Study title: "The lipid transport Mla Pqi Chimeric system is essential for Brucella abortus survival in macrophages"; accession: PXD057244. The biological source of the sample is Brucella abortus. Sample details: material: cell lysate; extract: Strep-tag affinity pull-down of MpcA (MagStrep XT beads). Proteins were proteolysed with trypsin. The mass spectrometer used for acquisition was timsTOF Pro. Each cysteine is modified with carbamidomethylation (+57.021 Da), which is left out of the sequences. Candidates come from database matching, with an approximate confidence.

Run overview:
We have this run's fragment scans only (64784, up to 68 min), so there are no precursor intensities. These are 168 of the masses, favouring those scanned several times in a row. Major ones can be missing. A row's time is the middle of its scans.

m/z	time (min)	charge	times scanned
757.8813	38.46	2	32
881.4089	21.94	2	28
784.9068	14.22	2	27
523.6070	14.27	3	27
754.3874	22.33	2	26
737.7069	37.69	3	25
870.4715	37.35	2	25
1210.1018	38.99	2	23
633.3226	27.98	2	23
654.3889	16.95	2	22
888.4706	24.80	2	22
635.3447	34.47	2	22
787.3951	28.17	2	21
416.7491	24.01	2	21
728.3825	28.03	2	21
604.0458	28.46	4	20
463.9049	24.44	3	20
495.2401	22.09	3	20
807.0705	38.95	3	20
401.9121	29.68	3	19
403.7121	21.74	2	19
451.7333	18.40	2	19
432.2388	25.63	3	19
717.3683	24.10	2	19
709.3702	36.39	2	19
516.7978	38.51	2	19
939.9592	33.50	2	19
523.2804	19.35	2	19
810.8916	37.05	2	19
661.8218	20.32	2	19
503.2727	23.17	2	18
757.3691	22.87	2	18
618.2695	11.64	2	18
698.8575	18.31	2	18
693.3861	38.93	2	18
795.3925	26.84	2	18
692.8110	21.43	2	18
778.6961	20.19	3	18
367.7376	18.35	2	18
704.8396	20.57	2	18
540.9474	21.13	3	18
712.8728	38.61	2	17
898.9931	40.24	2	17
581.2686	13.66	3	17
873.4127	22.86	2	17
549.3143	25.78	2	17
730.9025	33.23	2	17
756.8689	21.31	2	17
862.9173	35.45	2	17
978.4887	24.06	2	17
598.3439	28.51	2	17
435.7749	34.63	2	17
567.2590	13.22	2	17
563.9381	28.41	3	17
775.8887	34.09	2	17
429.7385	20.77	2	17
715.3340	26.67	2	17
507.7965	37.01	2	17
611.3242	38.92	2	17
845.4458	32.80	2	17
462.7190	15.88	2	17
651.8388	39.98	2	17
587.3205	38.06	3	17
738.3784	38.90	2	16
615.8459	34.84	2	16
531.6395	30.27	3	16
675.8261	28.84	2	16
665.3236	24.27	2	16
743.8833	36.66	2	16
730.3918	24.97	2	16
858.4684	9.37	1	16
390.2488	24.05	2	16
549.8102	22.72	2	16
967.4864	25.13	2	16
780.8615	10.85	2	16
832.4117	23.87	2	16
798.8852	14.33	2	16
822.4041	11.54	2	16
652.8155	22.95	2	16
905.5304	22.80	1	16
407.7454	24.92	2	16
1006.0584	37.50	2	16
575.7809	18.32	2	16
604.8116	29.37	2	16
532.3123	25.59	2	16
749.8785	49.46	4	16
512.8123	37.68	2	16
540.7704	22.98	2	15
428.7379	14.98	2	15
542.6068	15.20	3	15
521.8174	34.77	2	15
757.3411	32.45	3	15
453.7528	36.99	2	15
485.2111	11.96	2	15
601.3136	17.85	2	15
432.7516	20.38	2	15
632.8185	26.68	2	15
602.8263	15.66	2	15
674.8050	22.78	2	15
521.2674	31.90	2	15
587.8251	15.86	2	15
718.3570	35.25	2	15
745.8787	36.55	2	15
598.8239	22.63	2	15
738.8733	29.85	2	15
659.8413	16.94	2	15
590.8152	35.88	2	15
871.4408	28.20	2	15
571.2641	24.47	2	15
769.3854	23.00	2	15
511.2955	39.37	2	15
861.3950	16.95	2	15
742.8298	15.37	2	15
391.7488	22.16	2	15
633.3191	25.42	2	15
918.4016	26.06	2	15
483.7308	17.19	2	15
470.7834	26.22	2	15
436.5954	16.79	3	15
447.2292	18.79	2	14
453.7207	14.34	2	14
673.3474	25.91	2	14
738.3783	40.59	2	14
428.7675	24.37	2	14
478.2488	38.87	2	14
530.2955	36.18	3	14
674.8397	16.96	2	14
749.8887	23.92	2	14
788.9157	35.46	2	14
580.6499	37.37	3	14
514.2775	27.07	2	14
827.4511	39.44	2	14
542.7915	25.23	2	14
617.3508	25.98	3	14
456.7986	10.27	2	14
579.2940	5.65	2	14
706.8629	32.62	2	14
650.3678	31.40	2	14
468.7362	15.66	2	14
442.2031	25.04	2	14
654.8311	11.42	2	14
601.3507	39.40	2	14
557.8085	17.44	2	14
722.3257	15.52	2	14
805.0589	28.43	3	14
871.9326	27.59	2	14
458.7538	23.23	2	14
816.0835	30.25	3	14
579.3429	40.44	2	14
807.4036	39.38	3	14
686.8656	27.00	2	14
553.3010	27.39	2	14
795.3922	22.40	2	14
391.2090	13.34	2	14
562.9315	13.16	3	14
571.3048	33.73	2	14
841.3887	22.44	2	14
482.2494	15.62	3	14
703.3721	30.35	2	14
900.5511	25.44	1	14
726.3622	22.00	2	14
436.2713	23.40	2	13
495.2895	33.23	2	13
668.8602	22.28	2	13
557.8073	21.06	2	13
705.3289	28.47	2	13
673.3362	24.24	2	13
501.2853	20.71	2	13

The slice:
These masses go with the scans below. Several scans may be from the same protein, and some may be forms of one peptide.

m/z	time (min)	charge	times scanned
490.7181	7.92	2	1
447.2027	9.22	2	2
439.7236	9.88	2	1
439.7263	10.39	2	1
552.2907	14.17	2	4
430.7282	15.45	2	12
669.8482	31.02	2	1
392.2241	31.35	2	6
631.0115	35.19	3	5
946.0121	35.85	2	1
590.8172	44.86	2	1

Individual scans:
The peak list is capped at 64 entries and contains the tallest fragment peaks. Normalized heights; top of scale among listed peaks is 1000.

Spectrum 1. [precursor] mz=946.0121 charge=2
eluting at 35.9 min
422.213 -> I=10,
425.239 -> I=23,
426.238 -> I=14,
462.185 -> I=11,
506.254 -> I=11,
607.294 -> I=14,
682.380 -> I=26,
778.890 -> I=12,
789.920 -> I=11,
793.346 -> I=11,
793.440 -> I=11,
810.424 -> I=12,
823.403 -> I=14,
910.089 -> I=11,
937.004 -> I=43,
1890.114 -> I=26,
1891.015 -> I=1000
Peak identities: 506.254: y5+, 607.294: y6+ +T, 425.239: b4+, 682.380: b6+ +KE, 810.424: b7+ +Q, 937.004: precursor-H2O++, 1891.015: precursor+
Top candidate: LPVDKEQLTFITSTGNK, 90%
From: DUF192 domain-containing protein (BruAb1_1267, Q57CM9)

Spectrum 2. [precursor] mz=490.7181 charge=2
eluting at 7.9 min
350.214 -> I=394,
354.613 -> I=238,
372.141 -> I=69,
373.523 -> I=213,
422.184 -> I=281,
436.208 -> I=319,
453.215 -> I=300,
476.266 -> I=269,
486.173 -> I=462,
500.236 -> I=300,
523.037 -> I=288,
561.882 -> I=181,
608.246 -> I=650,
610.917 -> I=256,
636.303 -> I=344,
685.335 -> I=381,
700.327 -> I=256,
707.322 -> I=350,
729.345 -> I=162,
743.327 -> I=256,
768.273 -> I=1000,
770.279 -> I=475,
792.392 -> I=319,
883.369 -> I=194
Peak identities: 422.184: y3+ +CRS, 608.246: y5+ +GE, 768.273: y6+ +C
Top candidate: VICGECRS, 90%
From: DUF192 domain-containing protein (BruAb1_1267, Q57CM9)

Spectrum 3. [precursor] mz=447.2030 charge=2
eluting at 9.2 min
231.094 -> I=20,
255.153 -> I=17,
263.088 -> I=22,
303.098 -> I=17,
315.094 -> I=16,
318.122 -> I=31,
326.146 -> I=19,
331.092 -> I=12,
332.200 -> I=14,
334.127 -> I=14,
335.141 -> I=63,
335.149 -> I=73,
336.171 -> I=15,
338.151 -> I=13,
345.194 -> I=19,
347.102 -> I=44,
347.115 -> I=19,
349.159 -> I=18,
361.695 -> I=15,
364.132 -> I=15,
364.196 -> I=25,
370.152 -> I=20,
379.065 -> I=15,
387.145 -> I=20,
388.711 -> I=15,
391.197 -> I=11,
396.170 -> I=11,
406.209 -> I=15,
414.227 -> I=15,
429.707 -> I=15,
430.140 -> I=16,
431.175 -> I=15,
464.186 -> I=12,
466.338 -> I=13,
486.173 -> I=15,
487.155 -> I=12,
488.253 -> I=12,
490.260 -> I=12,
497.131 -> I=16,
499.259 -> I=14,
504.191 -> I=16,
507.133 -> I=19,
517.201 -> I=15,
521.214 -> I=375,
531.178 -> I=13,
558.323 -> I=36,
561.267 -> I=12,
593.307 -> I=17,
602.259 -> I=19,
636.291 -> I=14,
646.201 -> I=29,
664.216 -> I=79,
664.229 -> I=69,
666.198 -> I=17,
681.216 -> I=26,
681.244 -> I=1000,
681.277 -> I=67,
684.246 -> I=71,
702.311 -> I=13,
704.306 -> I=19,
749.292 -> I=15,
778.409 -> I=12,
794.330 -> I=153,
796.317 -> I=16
Against scan 2, the neutral mass is about 87.03 Da lighter. Shifted by that mass: scan 2's y3+ to 335.149 (y2+ here), y5+ to 521.214 (y4+ here), y6+ to 681.244 (y5+ here).
Peak identities: 335.149: y2+ +CR, 521.214: y4+ +GE, 681.244: y5+ +C, 794.330: y6+ +I, 318.122: y2-NH3+, 504.191: y4-NH3+, 664.216: y5-NH3+, 345.194: a3+, 347.102: CGE internal, 507.133: CGEC internal
Top candidate: VICGECR, 99%
From: DUF192 domain-containing protein (BruAb1_1267, Q57CM9)

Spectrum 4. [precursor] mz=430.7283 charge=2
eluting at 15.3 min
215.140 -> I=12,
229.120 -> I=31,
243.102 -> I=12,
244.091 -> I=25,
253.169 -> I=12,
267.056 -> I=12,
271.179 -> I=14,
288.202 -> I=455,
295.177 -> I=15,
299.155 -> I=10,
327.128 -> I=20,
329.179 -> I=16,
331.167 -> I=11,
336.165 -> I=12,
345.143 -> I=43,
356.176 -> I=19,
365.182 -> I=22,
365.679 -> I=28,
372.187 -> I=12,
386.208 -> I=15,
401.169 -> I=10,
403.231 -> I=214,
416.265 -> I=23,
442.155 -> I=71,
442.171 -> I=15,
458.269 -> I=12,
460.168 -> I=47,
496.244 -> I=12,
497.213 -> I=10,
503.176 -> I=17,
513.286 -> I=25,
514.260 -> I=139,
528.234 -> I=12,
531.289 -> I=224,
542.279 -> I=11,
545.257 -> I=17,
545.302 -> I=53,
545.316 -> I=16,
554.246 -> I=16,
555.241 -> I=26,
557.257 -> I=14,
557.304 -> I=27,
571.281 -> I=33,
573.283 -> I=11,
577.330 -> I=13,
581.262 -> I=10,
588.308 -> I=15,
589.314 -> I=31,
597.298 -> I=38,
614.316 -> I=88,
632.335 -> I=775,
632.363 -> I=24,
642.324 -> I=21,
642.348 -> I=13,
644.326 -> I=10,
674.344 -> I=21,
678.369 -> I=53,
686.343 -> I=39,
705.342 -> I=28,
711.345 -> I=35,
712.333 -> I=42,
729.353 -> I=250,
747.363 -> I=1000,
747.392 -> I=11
Peak identities: 288.202: y2+ +IR, 403.231: y3+ +D, 531.289: y4+ +Q, 632.335: y5+ +T, 747.363: y6+ +D, 229.120: b2+ +LD, 686.343: b6+, 271.179: y2-NH3+, 386.208: y3-NH3+, 513.286: y4-H2O+, 514.260: y4-NH3+, 614.316: y5-H2O+, 729.353: y6-H2O+, 365.182: y6-H2O++, 365.679: y6-NH3++, 555.241: b5-H2O+, 244.091: QD internal, 327.128: DTQ-H2O internal, 345.143: DTQ internal, 460.168: DTQD internal
Top candidate: LDTQDIR, 99%
From: 25 kDa outer-membrane immunogenic protein (omp25, Q44664)

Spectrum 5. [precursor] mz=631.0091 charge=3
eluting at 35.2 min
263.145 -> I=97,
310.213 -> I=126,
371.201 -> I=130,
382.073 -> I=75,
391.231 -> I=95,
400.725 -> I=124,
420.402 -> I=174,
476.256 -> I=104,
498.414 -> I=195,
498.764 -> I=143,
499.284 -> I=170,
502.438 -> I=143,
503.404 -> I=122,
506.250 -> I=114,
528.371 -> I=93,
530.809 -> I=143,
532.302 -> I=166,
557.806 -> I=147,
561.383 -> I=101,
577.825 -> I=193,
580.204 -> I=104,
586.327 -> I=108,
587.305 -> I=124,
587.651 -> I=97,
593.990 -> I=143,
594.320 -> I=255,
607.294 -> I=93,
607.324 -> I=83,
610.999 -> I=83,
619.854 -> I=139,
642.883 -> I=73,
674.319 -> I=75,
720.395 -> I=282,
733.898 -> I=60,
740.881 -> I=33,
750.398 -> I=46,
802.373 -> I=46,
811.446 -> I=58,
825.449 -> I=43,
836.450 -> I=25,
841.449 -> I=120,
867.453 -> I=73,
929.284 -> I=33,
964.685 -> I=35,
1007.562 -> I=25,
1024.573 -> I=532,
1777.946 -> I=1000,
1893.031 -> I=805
Peak identities: 506.250: y5+, 607.294: y6+ +T, 720.395: y7+ +I, 867.453: y8+ +F, 733.898: y13++, 1777.946: y16+ +PVD, 310.213: b3+ +LPV, 1024.573: b9+, 586.327: b10++ +F, 532.302: y10-H2O++
Top candidate: LPVDKEQLTFITSTGNK, 90%
From: DUF192 domain-containing protein (BruAb1_1267, Q57CM9)

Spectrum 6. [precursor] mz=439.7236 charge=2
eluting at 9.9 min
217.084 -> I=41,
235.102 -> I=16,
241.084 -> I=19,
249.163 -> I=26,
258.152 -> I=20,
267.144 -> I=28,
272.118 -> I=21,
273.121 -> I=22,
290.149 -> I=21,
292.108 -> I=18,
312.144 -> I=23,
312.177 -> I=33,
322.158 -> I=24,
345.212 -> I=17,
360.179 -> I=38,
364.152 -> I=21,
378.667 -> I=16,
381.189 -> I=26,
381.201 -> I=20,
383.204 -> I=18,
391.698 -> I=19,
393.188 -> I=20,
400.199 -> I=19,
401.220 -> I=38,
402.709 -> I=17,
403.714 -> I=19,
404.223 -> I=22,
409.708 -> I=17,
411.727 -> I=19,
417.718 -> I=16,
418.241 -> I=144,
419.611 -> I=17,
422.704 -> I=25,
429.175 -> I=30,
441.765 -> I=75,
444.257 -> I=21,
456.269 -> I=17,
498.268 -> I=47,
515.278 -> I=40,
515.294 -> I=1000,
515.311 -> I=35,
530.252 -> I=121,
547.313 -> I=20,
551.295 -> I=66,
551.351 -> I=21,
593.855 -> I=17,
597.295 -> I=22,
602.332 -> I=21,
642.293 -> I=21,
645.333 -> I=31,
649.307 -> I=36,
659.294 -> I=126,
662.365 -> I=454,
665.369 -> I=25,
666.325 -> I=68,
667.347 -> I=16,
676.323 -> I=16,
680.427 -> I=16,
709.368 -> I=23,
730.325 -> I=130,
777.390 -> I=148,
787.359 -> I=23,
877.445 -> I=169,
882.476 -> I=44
Peak identities: 290.149: y2+ +DR, 418.241: y3+ +K, 515.294: y4+ +P, 258.152: y4++, 662.365: y5+ +F, 777.390: y6+ +D, 217.084: b2+ +TD, 364.152: b3+ +F, 273.121: y2-NH3+, 401.220: y3-NH3+, 498.268: y4-NH3+, 645.333: y5-NH3+
Top candidate: TDFPKDR, 99%
From: DUF192 domain-containing protein (BruAb1_1267, Q57CM9)

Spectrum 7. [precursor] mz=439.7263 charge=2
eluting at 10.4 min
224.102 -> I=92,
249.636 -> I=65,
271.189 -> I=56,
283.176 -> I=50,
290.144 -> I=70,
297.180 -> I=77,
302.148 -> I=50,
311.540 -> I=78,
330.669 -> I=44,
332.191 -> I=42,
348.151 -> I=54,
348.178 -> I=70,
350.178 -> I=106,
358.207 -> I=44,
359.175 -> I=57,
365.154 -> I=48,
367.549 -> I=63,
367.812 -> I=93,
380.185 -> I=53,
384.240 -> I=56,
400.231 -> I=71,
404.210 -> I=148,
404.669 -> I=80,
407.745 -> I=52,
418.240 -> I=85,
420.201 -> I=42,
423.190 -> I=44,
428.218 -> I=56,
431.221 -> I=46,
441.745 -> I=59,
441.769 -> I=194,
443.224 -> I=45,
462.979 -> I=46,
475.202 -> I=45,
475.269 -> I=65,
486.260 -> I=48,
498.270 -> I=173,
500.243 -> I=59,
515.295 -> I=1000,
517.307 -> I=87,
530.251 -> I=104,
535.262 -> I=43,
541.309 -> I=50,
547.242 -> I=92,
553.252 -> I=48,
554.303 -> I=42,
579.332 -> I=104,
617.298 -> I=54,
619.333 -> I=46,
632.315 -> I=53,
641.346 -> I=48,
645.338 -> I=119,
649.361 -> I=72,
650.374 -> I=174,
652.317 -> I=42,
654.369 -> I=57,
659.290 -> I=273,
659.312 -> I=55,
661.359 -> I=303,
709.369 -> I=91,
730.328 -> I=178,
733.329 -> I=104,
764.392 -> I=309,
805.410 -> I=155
Same precursor as scan 6. Shared peaks include scan 6's y2+, y3+ and y4+.
Peak identities: 290.144: y2+ +DR, 418.240: y3+ +K, 515.295: y4+ +P, 400.231: y3-H2O+, 498.270: y4-NH3+, 249.636: y4-NH3++, 645.338: y5-NH3+
Top candidate: TDFPKDR, 85%; or none of these, 15%
From: DUF192 domain-containing protein (BruAb1_1267, Q57CM9)

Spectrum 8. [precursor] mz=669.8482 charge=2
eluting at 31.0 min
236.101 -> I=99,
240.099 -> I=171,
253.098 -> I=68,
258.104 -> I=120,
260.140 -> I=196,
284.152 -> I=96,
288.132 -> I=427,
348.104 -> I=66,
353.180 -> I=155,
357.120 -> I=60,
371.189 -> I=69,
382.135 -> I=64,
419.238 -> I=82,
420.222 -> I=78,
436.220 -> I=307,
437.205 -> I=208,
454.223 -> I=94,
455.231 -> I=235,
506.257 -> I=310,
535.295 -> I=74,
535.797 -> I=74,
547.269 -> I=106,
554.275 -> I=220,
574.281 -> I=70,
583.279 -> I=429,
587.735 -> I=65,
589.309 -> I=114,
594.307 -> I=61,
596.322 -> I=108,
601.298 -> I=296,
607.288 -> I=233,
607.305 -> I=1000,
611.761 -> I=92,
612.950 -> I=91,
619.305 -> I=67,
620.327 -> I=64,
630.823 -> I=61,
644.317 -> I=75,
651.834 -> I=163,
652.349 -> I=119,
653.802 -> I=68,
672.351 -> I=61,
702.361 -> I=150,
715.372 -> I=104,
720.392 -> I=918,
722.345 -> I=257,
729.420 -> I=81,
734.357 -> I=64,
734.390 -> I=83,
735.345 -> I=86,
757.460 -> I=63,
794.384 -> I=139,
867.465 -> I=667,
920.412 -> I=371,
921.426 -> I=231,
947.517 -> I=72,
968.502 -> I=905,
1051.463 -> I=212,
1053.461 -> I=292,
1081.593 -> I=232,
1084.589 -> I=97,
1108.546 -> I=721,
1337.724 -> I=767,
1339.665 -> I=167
Compared with scan 5, the neutral mass is about 552.32 Da lighter. Shared peaks include that scan's y5+, y6+, y7+ and y8+.
Peak identities: 506.257: y5+, 607.305: y6+ +T, 720.392: y7+ +I, 867.465: y8+ +F, 968.502: y9+ +T, 1081.593: y10+ +L, 258.104: b2+ +EQ, 371.189: b3+ +L, 619.305: b5+ +TF, 596.322: y11-H2O++, 240.099: b2-H2O+, 353.180: b3-H2O+, 454.223: b4-H2O+, 601.298: b5-H2O+, 715.372: b6-NH3+
Top candidate: EQLTFITSTGNK, 99%
From: DUF192 domain-containing protein (BruAb1_1267, Q57CM9)

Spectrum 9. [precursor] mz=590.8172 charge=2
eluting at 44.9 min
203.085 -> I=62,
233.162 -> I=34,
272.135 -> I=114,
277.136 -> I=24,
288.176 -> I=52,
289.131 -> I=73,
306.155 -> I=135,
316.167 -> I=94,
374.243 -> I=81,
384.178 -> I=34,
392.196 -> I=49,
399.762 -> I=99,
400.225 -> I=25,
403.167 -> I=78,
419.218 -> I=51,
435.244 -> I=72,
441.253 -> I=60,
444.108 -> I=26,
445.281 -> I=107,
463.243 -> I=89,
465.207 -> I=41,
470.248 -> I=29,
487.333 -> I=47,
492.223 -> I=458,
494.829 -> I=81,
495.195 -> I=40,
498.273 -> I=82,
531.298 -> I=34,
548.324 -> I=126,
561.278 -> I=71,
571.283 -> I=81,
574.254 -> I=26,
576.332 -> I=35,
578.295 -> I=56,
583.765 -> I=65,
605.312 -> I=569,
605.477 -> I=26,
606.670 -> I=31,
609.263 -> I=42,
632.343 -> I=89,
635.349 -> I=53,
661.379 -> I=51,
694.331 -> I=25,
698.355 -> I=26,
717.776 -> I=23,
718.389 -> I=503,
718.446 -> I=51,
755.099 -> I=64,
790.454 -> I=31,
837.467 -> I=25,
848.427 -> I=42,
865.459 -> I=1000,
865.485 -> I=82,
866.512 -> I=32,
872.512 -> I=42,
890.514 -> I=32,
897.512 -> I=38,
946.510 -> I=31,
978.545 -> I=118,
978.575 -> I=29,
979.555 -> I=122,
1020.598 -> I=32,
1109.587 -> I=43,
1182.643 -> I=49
Peak identities: 306.155: y2+ +MR, 492.223: y4+ +GE, 605.312: y5+ +L, 718.389: y6+ +I, 865.459: y7+ +F, 978.545: y8+ +I, 1109.587: y9+ +M, 203.085: b2+ +AM, 316.167: b3+ +I, 463.243: b4+ +F, 576.332: b5+ +I, 289.131: y2-NH3+, 848.427: y7-NH3+, 288.176: a3+, 435.244: a4+, 548.324: a5+, 374.243: IFI internal, 979.555: y8+ M+1
Top candidate: AMIFILGEMR, 99%
From: DUF192 domain-containing protein (BruAb1_1267, Q57CM9)

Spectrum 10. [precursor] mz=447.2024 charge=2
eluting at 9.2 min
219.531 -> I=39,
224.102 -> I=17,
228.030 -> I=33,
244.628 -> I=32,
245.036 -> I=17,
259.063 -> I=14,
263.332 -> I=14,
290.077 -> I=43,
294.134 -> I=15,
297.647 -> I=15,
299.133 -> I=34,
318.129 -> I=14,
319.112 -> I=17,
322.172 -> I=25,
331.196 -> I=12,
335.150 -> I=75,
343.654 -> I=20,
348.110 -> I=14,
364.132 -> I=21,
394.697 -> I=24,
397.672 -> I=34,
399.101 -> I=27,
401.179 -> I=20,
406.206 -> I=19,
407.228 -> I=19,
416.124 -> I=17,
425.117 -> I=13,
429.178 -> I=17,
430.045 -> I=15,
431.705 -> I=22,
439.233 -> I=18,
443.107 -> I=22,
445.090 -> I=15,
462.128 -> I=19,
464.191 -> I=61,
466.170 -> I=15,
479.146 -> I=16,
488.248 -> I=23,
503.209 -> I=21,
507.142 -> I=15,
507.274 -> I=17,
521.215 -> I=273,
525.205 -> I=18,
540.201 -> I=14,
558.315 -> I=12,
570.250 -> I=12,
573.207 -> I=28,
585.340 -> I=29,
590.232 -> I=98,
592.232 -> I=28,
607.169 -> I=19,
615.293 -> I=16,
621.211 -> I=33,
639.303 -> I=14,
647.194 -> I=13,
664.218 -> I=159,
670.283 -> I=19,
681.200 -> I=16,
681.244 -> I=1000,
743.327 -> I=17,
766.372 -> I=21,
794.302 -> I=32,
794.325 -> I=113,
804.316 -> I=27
Same precursor as scan 3 and at about the same time. The peaks in common include that scan's y2+, y4+, y5+ and y6+.
Peak identities: 335.150: y2+ +CR, 464.191: y3+ +E, 521.215: y4+ +G, 681.244: y5+ +C, 794.325: y6+ +I, 397.672: y6++, 318.129: y2-NH3+, 503.209: y4-H2O+, 664.218: y5-NH3+
Top candidate: VICGECR, 99%
From: DUF192 domain-containing protein (BruAb1_1267, Q57CM9)

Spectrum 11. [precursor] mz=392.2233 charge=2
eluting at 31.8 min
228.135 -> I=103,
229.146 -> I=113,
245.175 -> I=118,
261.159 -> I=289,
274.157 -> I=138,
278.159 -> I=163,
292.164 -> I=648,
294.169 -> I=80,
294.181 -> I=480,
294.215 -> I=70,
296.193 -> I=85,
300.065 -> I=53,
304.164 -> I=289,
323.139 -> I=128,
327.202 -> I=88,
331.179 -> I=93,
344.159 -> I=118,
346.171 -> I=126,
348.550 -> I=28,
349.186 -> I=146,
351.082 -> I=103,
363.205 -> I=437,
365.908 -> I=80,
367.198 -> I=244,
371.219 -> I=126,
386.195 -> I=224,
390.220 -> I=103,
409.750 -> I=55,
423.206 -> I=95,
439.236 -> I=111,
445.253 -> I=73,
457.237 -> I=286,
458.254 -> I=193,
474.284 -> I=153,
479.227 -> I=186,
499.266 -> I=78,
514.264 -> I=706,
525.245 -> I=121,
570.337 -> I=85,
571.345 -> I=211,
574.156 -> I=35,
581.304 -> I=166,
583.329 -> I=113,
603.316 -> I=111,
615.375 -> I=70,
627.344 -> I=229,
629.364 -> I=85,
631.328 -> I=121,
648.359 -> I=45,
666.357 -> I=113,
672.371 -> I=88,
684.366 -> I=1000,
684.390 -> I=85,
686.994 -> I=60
Peak identities: 294.181: y2+ +KF, 457.237: y3+ +Y, 514.264: y4+ +G, 627.344: y5+ +I, 684.366: y6+ +G, 327.202: b4+, 228.135: GIG internal, 349.186: GYK internal
Top candidate: VGIGYKF, 99%
From: 25 kDa outer-membrane immunogenic protein (omp25, Q44664)

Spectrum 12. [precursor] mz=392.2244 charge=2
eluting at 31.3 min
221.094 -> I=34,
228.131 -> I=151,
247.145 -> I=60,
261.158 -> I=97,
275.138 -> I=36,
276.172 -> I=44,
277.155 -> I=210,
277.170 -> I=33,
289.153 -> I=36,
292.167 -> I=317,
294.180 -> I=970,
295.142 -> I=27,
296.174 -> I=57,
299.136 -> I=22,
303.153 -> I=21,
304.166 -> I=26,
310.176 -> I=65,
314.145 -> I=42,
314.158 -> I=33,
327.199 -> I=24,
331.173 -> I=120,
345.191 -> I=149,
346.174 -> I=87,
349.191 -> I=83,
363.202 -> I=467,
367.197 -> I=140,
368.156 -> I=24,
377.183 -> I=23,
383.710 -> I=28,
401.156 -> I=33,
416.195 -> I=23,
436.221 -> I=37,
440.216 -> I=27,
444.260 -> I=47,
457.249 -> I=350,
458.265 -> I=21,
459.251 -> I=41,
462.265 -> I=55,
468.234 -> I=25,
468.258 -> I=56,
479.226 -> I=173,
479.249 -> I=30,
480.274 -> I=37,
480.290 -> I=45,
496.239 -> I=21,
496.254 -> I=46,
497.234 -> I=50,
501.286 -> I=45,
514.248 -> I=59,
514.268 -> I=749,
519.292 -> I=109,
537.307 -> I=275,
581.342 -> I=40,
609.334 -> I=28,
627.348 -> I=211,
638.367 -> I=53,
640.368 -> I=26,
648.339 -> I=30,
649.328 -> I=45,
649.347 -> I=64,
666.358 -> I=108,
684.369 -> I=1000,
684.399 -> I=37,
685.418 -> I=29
Same precursor as scan 11 and at about the same time. The peaks in common include that scan's b4+, y2+, y3+, y4+, y5+ and y6+.
Peak identities: 294.180: y2+ +KF, 457.249: y3+ +Y, 514.268: y4+ +G, 627.348: y5+ +I, 684.369: y6+ +G, 327.199: b4+, 276.172: y2-H2O+, 277.155: y2-NH3+, 440.216: y3-NH3+, 496.254: y4-H2O+, 497.234: y4-NH3+, 383.710: precursor-NH3++, 292.167: YK internal
Top candidate: VGIGYKF, 99%
From: 25 kDa outer-membrane immunogenic protein (omp25, Q44664)

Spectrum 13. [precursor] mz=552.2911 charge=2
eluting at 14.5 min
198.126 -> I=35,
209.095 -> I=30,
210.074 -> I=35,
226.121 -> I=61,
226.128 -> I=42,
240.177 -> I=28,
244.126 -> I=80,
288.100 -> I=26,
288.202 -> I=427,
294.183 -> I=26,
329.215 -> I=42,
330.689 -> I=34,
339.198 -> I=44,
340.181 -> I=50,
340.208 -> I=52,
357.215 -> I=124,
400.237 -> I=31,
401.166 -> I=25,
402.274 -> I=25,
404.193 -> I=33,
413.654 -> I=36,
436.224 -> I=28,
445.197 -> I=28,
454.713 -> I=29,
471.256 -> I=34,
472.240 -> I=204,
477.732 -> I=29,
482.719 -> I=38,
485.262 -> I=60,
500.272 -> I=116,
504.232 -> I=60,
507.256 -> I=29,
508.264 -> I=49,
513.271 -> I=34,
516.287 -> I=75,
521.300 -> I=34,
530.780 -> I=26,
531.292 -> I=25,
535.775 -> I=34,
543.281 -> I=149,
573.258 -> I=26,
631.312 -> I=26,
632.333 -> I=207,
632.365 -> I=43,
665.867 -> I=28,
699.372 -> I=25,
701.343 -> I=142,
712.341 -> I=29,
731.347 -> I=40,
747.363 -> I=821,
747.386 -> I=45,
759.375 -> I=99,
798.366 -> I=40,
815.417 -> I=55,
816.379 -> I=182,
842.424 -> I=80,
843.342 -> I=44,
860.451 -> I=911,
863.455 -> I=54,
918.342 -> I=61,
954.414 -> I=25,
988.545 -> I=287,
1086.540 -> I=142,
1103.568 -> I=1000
Against scan 4, the neutral mass is about 243.13 Da heavier. The peaks in common include that scan's y2+, y4+, y5+ and y6+. Shifted by that mass: that scan's b2+ to 472.240 (b4+ here).
Peak identities: 288.202: y2+ +IR, 531.292: y4+ +QD, 632.333: y5+ +T, 747.363: y6+ +D, 860.451: y7+ +L, 988.545: y8+ +K, 244.126: b2+ +N[Deamidated]K, 357.215: b3+ +L, 472.240: b4+ +D, 701.343: b6+ +TQ, 816.379: b7+ +D, 513.271: y4-H2O+, 842.424: y7-H2O+, 226.121: b2-H2O+, 339.198: b3-H2O+, 340.181: b3-NH3+, 798.366: b7-H2O+, 329.215: a3+, 543.281: precursor-H2O++, 1103.568: precursor+
Top candidate: N[Deamidated]KLDTQDIR, 99%
From: 25 kDa outer-membrane immunogenic protein (omp25, Q44664)

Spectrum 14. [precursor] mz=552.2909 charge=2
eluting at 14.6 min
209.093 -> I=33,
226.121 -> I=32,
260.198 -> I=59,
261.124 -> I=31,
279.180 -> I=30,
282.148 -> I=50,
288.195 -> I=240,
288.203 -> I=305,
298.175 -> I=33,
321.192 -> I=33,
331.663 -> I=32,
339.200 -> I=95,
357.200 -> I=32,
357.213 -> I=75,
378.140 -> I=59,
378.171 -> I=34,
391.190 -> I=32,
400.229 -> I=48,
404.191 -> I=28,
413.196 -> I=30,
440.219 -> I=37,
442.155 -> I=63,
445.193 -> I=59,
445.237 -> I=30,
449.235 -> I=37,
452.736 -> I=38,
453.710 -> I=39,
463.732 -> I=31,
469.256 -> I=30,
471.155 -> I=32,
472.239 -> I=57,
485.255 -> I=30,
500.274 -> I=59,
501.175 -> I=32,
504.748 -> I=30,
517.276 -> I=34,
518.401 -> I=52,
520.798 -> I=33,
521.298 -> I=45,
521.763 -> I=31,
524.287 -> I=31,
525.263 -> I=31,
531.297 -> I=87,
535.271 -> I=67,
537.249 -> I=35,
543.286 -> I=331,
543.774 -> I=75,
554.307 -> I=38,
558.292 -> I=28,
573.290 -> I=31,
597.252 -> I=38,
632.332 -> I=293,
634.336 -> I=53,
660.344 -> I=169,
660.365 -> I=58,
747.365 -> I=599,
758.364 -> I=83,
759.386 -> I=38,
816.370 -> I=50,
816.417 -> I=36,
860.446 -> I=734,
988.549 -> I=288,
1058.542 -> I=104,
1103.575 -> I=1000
The same precursor as scan 13 and at about the same time. Shared peaks include that scan's b4+, b7+, y2+, y4+, y5+, y6+, y7+ and y8+.
Peak identities: 288.203: y2+ +IR, 531.297: y4+ +QD, 632.332: y5+ +T, 747.365: y6+ +D, 860.446: y7+ +L, 988.549: y8+ +K, 357.213: b3+ +N[Deamidated]KL, 472.239: b4+ +D, 573.290: b5+ +T, 816.370: b7+ +QD, 226.121: b2-H2O+, 339.200: b3-H2O+, 543.286: precursor-H2O++, 543.774: precursor-NH3++, 1103.575: precursor+
Top candidate: N[Deamidated]KLDTQDIR, 99%
From: 25 kDa outer-membrane immunogenic protein (omp25, Q44664)

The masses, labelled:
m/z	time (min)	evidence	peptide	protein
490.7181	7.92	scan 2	VICGECRS	DUF192 domain-containing protein (Q57CM9)
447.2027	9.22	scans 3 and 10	VICGECR	DUF192 domain-containing protein (Q57CM9)
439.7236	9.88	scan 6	TDFPKDR	DUF192 domain-containing protein (Q57CM9)
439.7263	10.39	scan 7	TDFPKDR	DUF192 domain-containing protein (Q57CM9)
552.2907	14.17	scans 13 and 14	N[Deamidated]KLDTQDIR	omp25
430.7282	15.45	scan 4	LDTQDIR	omp25
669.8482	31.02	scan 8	EQLTFITSTGNK	DUF192 domain-containing protein (Q57CM9)
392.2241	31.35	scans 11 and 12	VGIGYKF	omp25
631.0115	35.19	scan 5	LPVDKEQLTFITSTGNK	DUF192 domain-containing protein (Q57CM9)
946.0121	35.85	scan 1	LPVDKEQLTFITSTGNK	DUF192 domain-containing protein (Q57CM9)
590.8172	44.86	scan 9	AMIFILGEMR	DUF192 domain-containing protein (Q57CM9)

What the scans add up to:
- Scans 1, 2, 3, 5, 6, 7, 8, 9 and 10: 6 peptides of DUF192 domain-containing protein (BruAb1_1267, Q57CM9). These scans cover residues 27-43, 65-81 and 152-159 of its 159 residues.
- Scans 4, 11, 12, 13 and 14: 3 peptides of 25 kDa outer-membrane immunogenic protein (omp25, Q44664). These scans cover residues 198-213 of its 213 residues.